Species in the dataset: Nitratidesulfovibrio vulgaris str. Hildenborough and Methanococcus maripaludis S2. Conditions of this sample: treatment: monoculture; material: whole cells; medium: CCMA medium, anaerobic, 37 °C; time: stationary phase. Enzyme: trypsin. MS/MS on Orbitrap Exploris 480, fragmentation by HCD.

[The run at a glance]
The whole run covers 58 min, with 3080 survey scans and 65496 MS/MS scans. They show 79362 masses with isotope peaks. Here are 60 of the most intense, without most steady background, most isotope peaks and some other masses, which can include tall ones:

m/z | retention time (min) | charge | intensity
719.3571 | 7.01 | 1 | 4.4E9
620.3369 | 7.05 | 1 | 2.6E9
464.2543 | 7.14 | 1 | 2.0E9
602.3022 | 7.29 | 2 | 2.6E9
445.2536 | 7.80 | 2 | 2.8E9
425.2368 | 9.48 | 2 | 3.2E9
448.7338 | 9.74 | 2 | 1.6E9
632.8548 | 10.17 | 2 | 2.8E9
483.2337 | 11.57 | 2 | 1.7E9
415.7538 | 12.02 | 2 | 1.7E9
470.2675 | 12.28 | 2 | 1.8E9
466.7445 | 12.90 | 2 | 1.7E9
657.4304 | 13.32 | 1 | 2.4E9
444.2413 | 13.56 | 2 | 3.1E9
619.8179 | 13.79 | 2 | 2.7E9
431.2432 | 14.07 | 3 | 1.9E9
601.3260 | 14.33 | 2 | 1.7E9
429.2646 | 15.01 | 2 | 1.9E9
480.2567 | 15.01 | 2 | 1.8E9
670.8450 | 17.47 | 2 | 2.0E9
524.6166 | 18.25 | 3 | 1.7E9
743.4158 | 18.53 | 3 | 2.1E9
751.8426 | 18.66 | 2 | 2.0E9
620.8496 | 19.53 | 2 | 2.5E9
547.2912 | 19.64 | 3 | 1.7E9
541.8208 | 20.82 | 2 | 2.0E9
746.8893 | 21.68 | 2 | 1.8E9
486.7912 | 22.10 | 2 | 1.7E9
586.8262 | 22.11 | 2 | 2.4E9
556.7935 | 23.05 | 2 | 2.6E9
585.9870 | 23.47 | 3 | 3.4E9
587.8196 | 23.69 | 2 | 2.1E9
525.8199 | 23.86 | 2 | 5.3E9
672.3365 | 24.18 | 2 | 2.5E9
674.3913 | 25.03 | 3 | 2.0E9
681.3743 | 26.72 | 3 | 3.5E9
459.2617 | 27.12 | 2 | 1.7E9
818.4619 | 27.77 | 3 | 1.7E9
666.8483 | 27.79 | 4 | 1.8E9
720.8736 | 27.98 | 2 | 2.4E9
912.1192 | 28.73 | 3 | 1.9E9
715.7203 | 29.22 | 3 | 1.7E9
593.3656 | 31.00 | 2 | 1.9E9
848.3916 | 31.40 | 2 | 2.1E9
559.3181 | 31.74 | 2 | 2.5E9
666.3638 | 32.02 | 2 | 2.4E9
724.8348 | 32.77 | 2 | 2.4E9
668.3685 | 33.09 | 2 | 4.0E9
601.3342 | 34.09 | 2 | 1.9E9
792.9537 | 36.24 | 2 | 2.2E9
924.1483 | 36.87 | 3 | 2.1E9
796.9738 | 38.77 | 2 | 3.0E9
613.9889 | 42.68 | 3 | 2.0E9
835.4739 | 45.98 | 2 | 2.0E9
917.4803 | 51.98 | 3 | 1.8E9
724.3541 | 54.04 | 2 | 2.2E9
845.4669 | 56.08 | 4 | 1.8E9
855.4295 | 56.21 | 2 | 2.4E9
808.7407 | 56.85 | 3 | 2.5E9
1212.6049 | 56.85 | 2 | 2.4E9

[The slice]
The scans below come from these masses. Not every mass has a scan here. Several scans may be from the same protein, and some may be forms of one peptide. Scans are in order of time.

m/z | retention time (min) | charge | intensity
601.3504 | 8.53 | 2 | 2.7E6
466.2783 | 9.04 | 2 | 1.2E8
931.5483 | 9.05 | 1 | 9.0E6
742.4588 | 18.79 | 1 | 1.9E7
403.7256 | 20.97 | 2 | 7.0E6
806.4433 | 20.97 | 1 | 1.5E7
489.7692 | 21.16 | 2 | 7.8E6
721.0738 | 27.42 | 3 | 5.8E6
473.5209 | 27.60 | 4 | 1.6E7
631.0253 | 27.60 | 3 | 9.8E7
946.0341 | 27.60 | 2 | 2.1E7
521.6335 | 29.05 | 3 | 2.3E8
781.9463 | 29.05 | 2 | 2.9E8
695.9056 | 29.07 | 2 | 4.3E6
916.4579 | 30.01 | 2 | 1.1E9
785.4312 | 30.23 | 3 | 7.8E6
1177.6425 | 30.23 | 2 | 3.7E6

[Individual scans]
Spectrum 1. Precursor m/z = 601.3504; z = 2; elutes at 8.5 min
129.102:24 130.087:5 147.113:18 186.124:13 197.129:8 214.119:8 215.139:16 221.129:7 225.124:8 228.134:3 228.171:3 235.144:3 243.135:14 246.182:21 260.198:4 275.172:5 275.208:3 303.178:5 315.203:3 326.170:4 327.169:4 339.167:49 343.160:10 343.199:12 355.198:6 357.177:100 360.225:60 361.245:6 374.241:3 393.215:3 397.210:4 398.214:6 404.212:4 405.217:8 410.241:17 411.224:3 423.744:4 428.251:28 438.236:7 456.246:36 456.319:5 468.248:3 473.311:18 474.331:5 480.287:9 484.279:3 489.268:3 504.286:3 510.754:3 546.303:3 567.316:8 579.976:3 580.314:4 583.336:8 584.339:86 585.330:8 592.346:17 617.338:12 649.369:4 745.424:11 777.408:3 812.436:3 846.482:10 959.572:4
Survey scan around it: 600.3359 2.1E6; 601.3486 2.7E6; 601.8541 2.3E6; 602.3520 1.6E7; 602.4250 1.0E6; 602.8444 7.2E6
Peak labels: 546.303 (y5) | 617.338 (y6) | 846.482 (y8) | 423.744 (y8^2) | 959.572 (y9) | 480.287 (y9^2) | 243.135 (b2) | 225.124 (b2-H2O) | 215.139 (a2) | 592.346 (prec-H2O^2)
Leading candidate: ELLTKAEKGGR
Certainty: strong

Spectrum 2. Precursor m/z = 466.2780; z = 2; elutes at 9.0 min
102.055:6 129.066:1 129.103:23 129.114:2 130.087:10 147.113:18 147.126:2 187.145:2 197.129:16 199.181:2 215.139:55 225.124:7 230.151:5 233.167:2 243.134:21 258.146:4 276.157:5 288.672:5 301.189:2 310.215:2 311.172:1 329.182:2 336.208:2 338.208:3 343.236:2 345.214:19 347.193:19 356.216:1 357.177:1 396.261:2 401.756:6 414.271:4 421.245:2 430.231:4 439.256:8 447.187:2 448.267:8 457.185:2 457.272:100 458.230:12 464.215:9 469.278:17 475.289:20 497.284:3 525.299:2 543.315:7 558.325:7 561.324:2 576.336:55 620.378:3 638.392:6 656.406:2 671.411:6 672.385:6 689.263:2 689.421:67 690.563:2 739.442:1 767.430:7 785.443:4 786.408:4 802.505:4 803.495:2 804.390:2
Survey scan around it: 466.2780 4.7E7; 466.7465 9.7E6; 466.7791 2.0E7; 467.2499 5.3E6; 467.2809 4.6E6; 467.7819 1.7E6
Relative to scan 1, this peptide measures about 270.14 Da lighter. The peaks in common include that scan's b2. Shifted by that mass, divided by the ion's charge: scan 1's y5 to 276.157 (y2 here), y6 to 347.193 (y3 here), y8 to 576.336 (y5 here), y8^2 to 288.672 (y5^2 here), y9 to 689.421 (y6 here).
Peak labels: 147.113 (y1) | 276.157 (y2) | 347.193 (y3) | 475.289 (y4) | 576.336 (y5) | 288.672 (y5^2) | 689.421 (y6) | 345.214 (y6^2) | 802.505 (y7) | 401.756 (y7^2) | 243.134 (b2) | 356.216 (b3) | 656.406 (b6) | 785.443 (b7) | 129.103 (y1-H2O) | 130.087 (y1-NH3) | 258.146 (y2-H2O) | 329.182 (y3-H2O) | 558.325 (y5-H2O) | 671.411 (y6-H2O) | 336.208 (y6-H2O^2) | 225.124 (b2-H2O) | 338.208 (b3-H2O) | 439.256 (b4-H2O) | 638.392 (b6-H2O) | 767.430 (b7-H2O) | 102.055 (a1) | 215.139 (a2) | 230.151 (TK internal) | 301.189 (TKA internal) | 343.236 (LTK internal) | 414.271 (LTKA internal) | 430.231 (TKAE internal)
Leading candidate: ELLTKAEK
Certainty: very strong

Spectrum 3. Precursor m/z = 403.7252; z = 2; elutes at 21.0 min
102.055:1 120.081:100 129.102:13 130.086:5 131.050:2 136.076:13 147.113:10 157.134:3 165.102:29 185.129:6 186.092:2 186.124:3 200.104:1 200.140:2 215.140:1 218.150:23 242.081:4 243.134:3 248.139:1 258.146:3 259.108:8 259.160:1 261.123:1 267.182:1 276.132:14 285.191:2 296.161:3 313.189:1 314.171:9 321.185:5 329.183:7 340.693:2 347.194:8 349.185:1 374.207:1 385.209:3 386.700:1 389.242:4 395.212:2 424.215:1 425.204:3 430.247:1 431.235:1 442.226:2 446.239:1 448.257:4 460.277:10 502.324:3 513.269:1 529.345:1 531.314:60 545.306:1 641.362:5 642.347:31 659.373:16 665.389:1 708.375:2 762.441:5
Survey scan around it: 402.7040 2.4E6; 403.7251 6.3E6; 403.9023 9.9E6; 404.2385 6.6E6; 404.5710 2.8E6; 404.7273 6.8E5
Peak labels: 147.113 (y1) | 218.150 (y2) | 347.194 (y3) | 460.277 (y4) | 531.314 (y5) | 659.373 (y6) | 276.132 (b2) | 129.102 (y1-H2O) | 130.086 (y1-NH3) | 200.140 (y2-H2O) | 329.183 (y3-H2O) | 641.362 (y6-H2O) | 642.347 (y6-NH3) | 321.185 (y6-H2O^2) | 259.108 (b2-NH3) | 248.139 (a2) | 395.212 (prec-NH3^2) | 157.134 (AL-CO internal) | 185.129 (AL internal) | 200.104 (QA internal) | 215.140 (LE-CO internal) | 243.134 (LE internal) | 296.161 (ALE-H2O internal) | 313.189 (QAL internal) | 314.171 (ALE internal) | 385.209 (ALEA internal) | 102.055 (immonium E) | 120.081 (immonium F)
Leading candidate: FQALEAK
Certainty: very strong

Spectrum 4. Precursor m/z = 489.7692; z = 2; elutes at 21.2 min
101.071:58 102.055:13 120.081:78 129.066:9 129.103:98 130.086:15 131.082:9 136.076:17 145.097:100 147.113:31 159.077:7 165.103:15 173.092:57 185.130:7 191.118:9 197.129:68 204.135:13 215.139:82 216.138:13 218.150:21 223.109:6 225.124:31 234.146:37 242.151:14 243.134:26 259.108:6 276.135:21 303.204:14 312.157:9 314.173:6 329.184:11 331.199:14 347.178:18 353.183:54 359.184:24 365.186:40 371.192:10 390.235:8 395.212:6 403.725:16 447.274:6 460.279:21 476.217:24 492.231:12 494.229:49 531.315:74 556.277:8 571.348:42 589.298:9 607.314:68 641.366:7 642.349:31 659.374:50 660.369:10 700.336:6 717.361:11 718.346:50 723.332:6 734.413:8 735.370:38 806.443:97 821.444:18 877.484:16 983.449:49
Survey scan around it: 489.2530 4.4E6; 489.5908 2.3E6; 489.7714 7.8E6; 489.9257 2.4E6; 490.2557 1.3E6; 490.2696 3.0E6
Compared with scan 3, this peptide measures about 172.09 Da heavier. The peaks in common include that scan's y1, y2, y4, y5 and y6.
Peak labels: 147.113 (y1) | 218.150 (y2) | 460.279 (y4) | 531.315 (y5) | 659.374 (y6) | 806.443 (y7) | 403.725 (y7^2) | 877.484 (y8) | 173.092 (b2) | 129.103 (y1-H2O) | 130.086 (y1-NH3) | 329.184 (y3-H2O) | 641.366 (y6-H2O) | 642.349 (y6-NH3) | 395.212 (y7-NH3^2) | 145.097 (a2) | 314.173 (ALE internal) | 101.071 (immonium Q) | 102.055 (immonium E) | 120.081 (immonium F)
Leading candidate: TAFQALEAK
Certainty: very strong
Another precursor seems to contribute: ELQLEMSK (2+), giving 234.146 (y2) | 243.134 (b2) | 365.186 (y3) | 371.192 (b3) | 494.229 (y4) | 607.314 (y5) | 735.370 (y6)

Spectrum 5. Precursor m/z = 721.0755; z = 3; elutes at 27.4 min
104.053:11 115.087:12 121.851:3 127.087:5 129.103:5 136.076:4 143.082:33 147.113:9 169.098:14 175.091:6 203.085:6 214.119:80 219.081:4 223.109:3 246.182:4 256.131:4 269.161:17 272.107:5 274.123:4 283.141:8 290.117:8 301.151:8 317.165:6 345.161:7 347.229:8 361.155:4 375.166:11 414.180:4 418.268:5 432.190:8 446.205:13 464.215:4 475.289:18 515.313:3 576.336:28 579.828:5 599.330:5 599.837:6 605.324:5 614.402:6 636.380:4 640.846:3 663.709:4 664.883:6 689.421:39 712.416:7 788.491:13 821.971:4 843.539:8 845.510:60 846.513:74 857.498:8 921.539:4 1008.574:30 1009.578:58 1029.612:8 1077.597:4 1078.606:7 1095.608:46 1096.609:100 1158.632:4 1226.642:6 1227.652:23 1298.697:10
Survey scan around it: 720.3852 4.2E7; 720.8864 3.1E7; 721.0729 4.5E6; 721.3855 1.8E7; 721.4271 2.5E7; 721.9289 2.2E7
Peak labels: 821.971 (y15^2) | 857.498 (y16^2) | 921.539 (y17^2) | 663.709 (y18^3) | 599.330 (y6-H2O) | 1298.697 (b12-NH3)
Leading candidate: TAFQALEAKELLTKAEKGGR
Certainty: weak
Another precursor seems to contribute: AAAMSYGVLTGATVK (2+), giving 143.082 (b2) | 147.113 (y1) | 214.119 (b3) | 246.182 (y2) | 345.161 (b4) | 347.229 (y3) | 418.268 (y4) | 432.190 (b5) | 475.289 (y5) | 576.336 (y6) | 689.421 (y7) | 788.491 (y8) | 845.510 (y9) | 1008.574 (y10) | 1095.608 (y11) | 1226.642 (y12)

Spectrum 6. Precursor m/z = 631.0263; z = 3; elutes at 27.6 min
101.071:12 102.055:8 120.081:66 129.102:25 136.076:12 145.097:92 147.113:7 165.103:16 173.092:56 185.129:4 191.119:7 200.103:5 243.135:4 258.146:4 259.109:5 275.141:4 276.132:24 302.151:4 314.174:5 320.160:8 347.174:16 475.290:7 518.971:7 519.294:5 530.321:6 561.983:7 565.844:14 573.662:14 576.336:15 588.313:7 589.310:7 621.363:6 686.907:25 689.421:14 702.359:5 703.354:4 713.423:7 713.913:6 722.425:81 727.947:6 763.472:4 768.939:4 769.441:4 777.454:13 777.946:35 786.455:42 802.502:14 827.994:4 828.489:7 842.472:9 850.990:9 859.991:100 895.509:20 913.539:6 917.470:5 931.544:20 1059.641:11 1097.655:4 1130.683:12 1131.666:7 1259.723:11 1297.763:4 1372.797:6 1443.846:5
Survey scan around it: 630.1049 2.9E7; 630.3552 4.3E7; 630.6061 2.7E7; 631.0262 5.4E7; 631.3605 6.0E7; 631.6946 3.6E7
Relative to scan 4, this peptide measures about 912.53 Da heavier. Shared peaks include scan 4's b2 and y1. Moved by the same mass, divided by the ion's charge: scan 4's y2 to 1130.683 (y10 here), y4 to 1372.797 (y12 here), y5 to 1443.846 (y13 here), y7^2 to 859.991 (y15^2 here).
Peak labels: 147.113 (y1) | 475.290 (y4) | 576.336 (y5) | 689.421 (y6) | 802.502 (y7) | 931.544 (y8) | 1059.641 (y9) | 530.321 (y9^2) | 1130.683 (y10) | 565.844 (y10^2) | 1259.723 (y11) | 1372.797 (y12) | 686.907 (y12^2) | 1443.846 (y13) | 722.425 (y13^2) | 786.455 (y14^2) | 859.991 (y15^2) | 573.662 (y15^3) | 895.509 (y16^2) | 173.092 (b2) | 320.160 (b3) | 129.102 (y1-H2O) | 258.146 (y2-H2O) | 913.539 (y8-H2O) | 621.363 (y11-H2O^2) | 713.423 (y13-H2O^2) | 713.913 (y13-NH3^2) | 777.454 (y14-H2O^2) | 777.946 (y14-NH3^2) | 850.990 (y15-H2O^2) | 302.151 (b3-H2O) | 145.097 (a2) | 185.129 (AL internal) | 200.103 (QA internal) | 243.135 (LE internal) | 314.174 (ALE internal) | 347.174 (AFQ internal) | 101.071 (immonium Q) | 102.055 (immonium E) | 120.081 (immonium F)
Leading candidate: TAFQALEAKELLTKAEK
Certainty: very strong

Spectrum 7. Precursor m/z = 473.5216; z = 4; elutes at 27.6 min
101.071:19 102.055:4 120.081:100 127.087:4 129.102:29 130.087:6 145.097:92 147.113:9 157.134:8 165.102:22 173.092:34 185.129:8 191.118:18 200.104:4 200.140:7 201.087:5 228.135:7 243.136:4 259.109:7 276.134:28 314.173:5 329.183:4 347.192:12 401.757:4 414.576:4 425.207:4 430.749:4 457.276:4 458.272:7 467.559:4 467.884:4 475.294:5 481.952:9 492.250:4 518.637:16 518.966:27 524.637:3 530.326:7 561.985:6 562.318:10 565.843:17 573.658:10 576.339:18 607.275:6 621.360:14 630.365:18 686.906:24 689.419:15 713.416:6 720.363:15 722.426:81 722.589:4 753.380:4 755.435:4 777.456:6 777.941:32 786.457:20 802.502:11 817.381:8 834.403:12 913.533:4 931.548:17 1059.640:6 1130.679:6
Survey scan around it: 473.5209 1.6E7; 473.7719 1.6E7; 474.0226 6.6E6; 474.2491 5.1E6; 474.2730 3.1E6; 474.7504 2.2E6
The same neutral mass as scan 6, at another charge and at about the same time. Recurring here: scan 6's y9, y9^2, y10, y10^2, y12^2, y13^2, y14^2 and y15^3.
Peak labels: 147.113 (y1) | 347.192 (y3) | 475.294 (y4) | 576.339 (y5) | 689.419 (y6) | 802.502 (y7) | 401.757 (y7^2) | 931.548 (y8) | 1059.640 (y9) | 530.326 (y9^2) | 1130.679 (y10) | 565.843 (y10^2) | 630.365 (y11^2) | 686.906 (y12^2) | 458.272 (y12^3) | 722.426 (y13^2) | 481.952 (y13^3) | 786.457 (y14^2) | 524.637 (y14^3) | 573.658 (y15^3) | 173.092 (b2) | 129.102 (y1-H2O) | 130.087 (y1-NH3) | 329.183 (y3-H2O) | 457.276 (y4-H2O) | 913.533 (y8-H2O) | 621.360 (y11-H2O^2) | 713.416 (y13-H2O^2) | 777.456 (y14-H2O^2) | 777.941 (y14-NH3^2) | 145.097 (a2) | 157.134 (AL-CO internal) | 185.129 (AL internal) | 200.104 (QA internal) | 200.140 (AK internal) | 201.087 (EA internal) | 243.136 (LE internal) | 276.134 (FQ internal) | 314.173 (ALE internal) | 101.071 (immonium Q) | 102.055 (immonium E) | 120.081 (immonium F)
Leading candidate: TAFQALEAKELLTKAEK
Certainty: very strong

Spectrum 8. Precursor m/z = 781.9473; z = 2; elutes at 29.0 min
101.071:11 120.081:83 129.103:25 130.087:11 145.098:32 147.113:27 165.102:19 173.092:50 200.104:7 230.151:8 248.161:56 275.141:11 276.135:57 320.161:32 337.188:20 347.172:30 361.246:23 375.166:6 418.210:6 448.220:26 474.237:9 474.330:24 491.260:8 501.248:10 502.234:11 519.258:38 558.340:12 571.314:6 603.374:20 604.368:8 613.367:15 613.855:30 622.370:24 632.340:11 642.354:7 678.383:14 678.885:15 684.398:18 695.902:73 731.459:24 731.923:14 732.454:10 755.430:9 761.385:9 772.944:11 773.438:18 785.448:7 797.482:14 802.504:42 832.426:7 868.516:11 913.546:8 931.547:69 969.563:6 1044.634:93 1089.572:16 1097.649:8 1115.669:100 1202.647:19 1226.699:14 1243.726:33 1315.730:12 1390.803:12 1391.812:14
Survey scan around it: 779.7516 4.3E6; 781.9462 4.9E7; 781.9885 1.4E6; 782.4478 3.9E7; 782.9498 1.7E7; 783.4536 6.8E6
Relative to scan 6, the neutral mass is about 328.18 Da lighter. Recurring here: scan 6's b2, b3 and y1. Moved by the same mass: that scan's y5 to 248.161 (y2 here), y6 to 361.246 (y3 here), y7 to 474.330 (y4 here), y8 to 603.374 (y5 here), y10 to 802.504 (y7 here).
Peak labels: 147.113 (y1) | 248.161 (y2) | 361.246 (y3) | 474.330 (y4) | 603.374 (y5) | 802.504 (y7) | 931.547 (y8) | 1044.634 (y9) | 1115.669 (y10) | 558.340 (y10^2) | 1243.726 (y11) | 622.370 (y11^2) | 1390.803 (y12) | 695.902 (y12^2) | 173.092 (b2) | 320.161 (b3) | 448.220 (b4) | 519.258 (b5) | 632.340 (b6) | 761.385 (b7) | 832.426 (b8) | 1202.647 (b11) | 1315.730 (b12) | 129.103 (y1-H2O) | 130.087 (y1-NH3) | 230.151 (y2-H2O) | 913.546 (y8-H2O) | 1226.699 (y11-NH3) | 613.367 (y11-H2O^2) | 613.855 (y11-NH3^2) | 501.248 (b5-H2O) | 502.234 (b5-NH3) | 145.098 (a2) | 491.260 (a5) | 772.944 (prec-H2O^2) | 773.438 (prec-NH3^2) | 200.104 (QA internal) | 276.135 (FQ internal) | 347.172 (AFQ internal) | 418.210 (AFQA internal) | 101.071 (immonium Q) | 120.081 (immonium F) | 1391.812 (y12 isotope)
Leading candidate: TAFQALEAKELLTK
Certainty: very strong

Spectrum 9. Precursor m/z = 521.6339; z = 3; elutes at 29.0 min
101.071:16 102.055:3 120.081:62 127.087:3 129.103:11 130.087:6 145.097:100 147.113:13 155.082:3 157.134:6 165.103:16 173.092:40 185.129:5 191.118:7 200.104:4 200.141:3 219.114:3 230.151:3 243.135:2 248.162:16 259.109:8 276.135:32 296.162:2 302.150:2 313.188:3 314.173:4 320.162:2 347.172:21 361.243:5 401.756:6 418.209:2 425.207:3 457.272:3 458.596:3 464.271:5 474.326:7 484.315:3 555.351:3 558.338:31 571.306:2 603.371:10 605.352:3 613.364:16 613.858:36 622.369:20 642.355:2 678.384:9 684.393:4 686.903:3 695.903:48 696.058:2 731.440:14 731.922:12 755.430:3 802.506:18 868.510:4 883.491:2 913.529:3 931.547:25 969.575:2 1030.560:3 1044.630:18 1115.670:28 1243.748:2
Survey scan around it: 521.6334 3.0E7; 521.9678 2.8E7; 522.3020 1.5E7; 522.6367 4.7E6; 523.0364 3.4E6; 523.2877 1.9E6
Same neutral mass as scan 8, at another charge and at about the same time. Shared peaks include that scan's y5, y7, y8, y9, y10, y10^2, y11^2 and y12^2.
Peak labels: 147.113 (y1) | 248.162 (y2) | 361.243 (y3) | 474.326 (y4) | 603.371 (y5) | 802.506 (y7) | 401.756 (y7^2) | 931.547 (y8) | 1044.630 (y9) | 1115.670 (y10) | 558.338 (y10^2) | 622.369 (y11^2) | 695.903 (y12^2) | 464.271 (y12^3) | 173.092 (b2) | 320.162 (b3) | 129.103 (y1-H2O) | 130.087 (y1-NH3) | 230.151 (y2-H2O) | 913.529 (y8-H2O) | 457.272 (y8-H2O^2) | 613.364 (y11-H2O^2) | 613.858 (y11-NH3^2) | 686.903 (y12-H2O^2) | 155.082 (b2-H2O) | 302.150 (b3-H2O) | 145.097 (a2) | 157.134 (AL-CO internal) | 185.129 (AL internal) | 191.118 (AF-CO internal) | 200.104 (QA internal) | 200.141 (AK internal) | 219.114 (AF internal) | 243.135 (LE internal) | 276.135 (FQ internal) | 296.162 (ALE-H2O internal) | 313.188 (QAL internal) | 314.173 (ALE internal) | 347.172 (AFQ internal) | 418.209 (AFQA internal) | 484.315 (KELL internal) | 101.071 (immonium Q) | 102.055 (immonium E) | 120.081 (immonium F)
Leading candidate: TAFQALEAKELLTK
Certainty: very strong

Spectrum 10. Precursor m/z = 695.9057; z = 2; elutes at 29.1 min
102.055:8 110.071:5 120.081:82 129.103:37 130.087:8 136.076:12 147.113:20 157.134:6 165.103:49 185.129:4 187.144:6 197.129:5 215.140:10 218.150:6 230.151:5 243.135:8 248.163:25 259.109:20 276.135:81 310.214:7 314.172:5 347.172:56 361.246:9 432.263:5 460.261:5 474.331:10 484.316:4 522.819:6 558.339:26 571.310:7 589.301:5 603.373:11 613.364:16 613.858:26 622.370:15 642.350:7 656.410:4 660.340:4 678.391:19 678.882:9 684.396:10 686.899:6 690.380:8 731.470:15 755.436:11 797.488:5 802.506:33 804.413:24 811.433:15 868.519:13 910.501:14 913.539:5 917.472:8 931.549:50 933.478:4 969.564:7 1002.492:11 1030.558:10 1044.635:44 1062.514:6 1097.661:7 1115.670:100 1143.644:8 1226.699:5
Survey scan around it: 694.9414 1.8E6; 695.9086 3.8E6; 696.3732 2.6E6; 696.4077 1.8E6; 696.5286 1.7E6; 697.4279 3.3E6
Relative to scan 9, the neutral mass is about 172.08 Da lighter. The two peak together, so the shorter may have broken off the longer in the ion source. Shared peaks include that scan's y4, y5, y7, y8, y9, y10, y10^2 and y11^2.
Peak labels: 147.113 (y1) | 248.163 (y2) | 361.246 (y3) | 474.331 (y4) | 603.373 (y5) | 731.470 (y6) | 802.506 (y7) | 931.549 (y8) | 1044.635 (y9) | 522.819 (y9^2) | 1115.670 (y10) | 558.339 (y10^2) | 622.370 (y11^2) | 276.135 (b2) | 347.172 (b3) | 460.261 (b4) | 589.301 (b5) | 660.340 (b6) | 917.472 (b8) | 1030.558 (b9) | 1143.644 (b10) | 129.103 (y1-H2O) | 130.087 (y1-NH3) | 230.151 (y2-H2O) | 913.539 (y8-H2O) | 1097.661 (y10-H2O) | 613.364 (y11-H2O^2) | 613.858 (y11-NH3^2) | 259.109 (b2-NH3) | 432.263 (a4) | 686.899 (prec-H2O^2) | 157.134 (AL-CO internal) | 185.129 (AL internal) | 187.144 (LT-CO internal) | 197.129 (LT-H2O internal) | 215.140 (LT internal) | 243.135 (LE internal) | 314.172 (ALE internal) | 484.316 (KELL internal) | 102.055 (immonium E) | 120.081 (immonium F)
Leading candidate: FQALEAKELLTK
Certainty: very strong

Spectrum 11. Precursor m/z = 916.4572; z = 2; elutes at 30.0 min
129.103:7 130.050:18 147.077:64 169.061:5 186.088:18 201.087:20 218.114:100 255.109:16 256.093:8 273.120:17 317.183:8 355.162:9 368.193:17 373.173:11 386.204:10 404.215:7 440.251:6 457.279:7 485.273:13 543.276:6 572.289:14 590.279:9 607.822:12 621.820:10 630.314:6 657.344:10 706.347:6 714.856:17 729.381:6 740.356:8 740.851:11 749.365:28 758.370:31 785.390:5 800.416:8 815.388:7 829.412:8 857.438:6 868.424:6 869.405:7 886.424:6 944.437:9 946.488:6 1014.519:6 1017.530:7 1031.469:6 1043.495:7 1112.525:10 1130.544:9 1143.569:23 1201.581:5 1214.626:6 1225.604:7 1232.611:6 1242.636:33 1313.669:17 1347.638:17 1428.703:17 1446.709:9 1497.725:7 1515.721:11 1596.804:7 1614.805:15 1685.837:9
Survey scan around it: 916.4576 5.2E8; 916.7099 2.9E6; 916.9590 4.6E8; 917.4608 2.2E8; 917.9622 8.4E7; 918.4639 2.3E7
Peak labels: 147.077 (y1) | 218.114 (y2) | 317.183 (y3) | 404.215 (y4) | 590.279 (y6) | 946.488 (y9) | 1017.530 (y10) | 1232.611 (y12) | 1347.638 (y13) | 1446.709 (y14) | 186.088 (b2) | 273.120 (b3) | 386.204 (b4) | 485.273 (b5) | 815.388 (b8) | 886.424 (b9) | 1014.519 (b10) | 1143.569 (b11) | 572.289 (b11^2) | 1242.636 (b12) | 621.820 (b12^2) | 1313.669 (b13) | 657.344 (b13^2) | 1428.703 (b14) | 714.856 (b14^2) | 1515.721 (b15) | 758.370 (b15^2) | 1614.805 (b16) | 1685.837 (b17) | 130.050 (y1-NH3) | 201.087 (y2-NH3) | 169.061 (b2-NH3) | 255.109 (b3-H2O) | 256.093 (b3-NH3) | 368.193 (b4-H2O) | 868.424 (b9-H2O) | 869.405 (b9-NH3) | 1225.604 (b12-NH3) | 706.347 (b14-NH3^2) | 1497.725 (b15-H2O) | 749.365 (b15-H2O^2) | 1596.804 (b16-H2O) | 457.279 (a5) | 373.173 (VADS internal)
Leading candidate: GQSLVDNTAKEVADSVAQ
Certainty: very strong

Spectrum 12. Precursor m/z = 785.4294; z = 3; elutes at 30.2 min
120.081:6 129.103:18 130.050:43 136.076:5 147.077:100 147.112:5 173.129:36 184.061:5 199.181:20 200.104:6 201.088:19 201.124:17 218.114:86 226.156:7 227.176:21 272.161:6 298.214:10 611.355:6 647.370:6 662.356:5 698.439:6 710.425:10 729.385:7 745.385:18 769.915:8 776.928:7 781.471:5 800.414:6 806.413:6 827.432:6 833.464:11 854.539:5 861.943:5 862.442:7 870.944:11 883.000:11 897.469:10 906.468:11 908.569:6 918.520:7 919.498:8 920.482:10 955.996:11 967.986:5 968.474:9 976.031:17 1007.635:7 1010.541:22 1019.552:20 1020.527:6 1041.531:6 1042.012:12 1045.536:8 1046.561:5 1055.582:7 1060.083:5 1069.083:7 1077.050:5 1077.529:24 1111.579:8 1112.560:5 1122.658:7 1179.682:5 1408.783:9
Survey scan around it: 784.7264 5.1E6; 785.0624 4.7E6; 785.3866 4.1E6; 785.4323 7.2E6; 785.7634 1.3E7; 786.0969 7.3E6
Relative to scan 11, the neutral mass is about 522.37 Da heavier. The peaks in common include that scan's y1 and y2. Shifted by that mass, divided by the ion's charge: that scan's b4 to 908.569 (b9 here), b5 to 1007.635 (b10 here), b9 to 1408.783 (b14 here), b11^2 to 833.464 (b16^2 here), b12^2 to 883.000 (b17^2 here).
Peak labels: 147.077 (y1) | 218.114 (y2) | 227.176 (b2) | 298.214 (b3) | 908.569 (b9) | 1007.635 (b10) | 1122.658 (b11) | 1408.783 (b14) | 833.464 (b16^2) | 883.000 (b17^2) | 918.520 (b18^2) | 976.031 (b19^2) | 1019.552 (b20^2) | 1069.083 (b21^2) | 130.050 (y1-NH3) | 200.104 (y2-H2O) | 201.088 (y2-NH3) | 1020.527 (y20-NH3^2) | 1010.541 (b20-H2O^2) | 1060.083 (b21-H2O^2) | 199.181 (a2) | 173.129 (SL-CO internal) | 201.124 (SL internal) | 226.156 (PK internal) | 611.355 (PKGQSL internal)
Leading candidate: IIAPKGQSLVDNTAKEVADSVAQ
Certainty: very strong

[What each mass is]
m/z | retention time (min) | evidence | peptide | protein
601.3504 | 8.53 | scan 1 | ELLTKAEKGGR | rps19e
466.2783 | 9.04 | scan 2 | ELLTKAEK | rps19e
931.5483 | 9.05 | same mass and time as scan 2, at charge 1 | ELLTKAEK | rps19e
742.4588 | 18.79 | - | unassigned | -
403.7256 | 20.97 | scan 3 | FQALEAK | rps19e
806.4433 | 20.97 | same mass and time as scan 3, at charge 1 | FQALEAK | rps19e
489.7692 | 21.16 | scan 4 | TAFQALEAK | rps19e
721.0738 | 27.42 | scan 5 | TAFQALEAKELLTKAEKGGR (uncertain) | rps19e, if the peptide is right
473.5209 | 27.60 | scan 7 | TAFQALEAKELLTKAEK | rps19e
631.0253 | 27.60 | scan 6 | TAFQALEAKELLTKAEK | rps19e
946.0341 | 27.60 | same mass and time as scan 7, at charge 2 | TAFQALEAKELLTKAEK | rps19e
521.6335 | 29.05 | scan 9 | TAFQALEAKELLTK | rps19e
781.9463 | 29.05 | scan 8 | TAFQALEAKELLTK | rps19e
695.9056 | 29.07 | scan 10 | FQALEAKELLTK | rps19e
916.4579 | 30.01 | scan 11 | GQSLVDNTAKEVADSVAQ | rps19e
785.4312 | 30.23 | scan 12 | IIAPKGQSLVDNTAKEVADSVAQ | rps19e
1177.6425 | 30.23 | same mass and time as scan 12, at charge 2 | IIAPKGQSLVDNTAKEVADSVAQ | rps19e

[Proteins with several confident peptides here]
- Scans 1, 2, 3, 4, 6, 7, 8, 9, 10, 11 and 12: 9 peptides of Small ribosomal subunit protein eS19 (rps19e, Q6M0W2). These scans cover residues 99-141 of its 141 residues. Scan 5 may belong here too.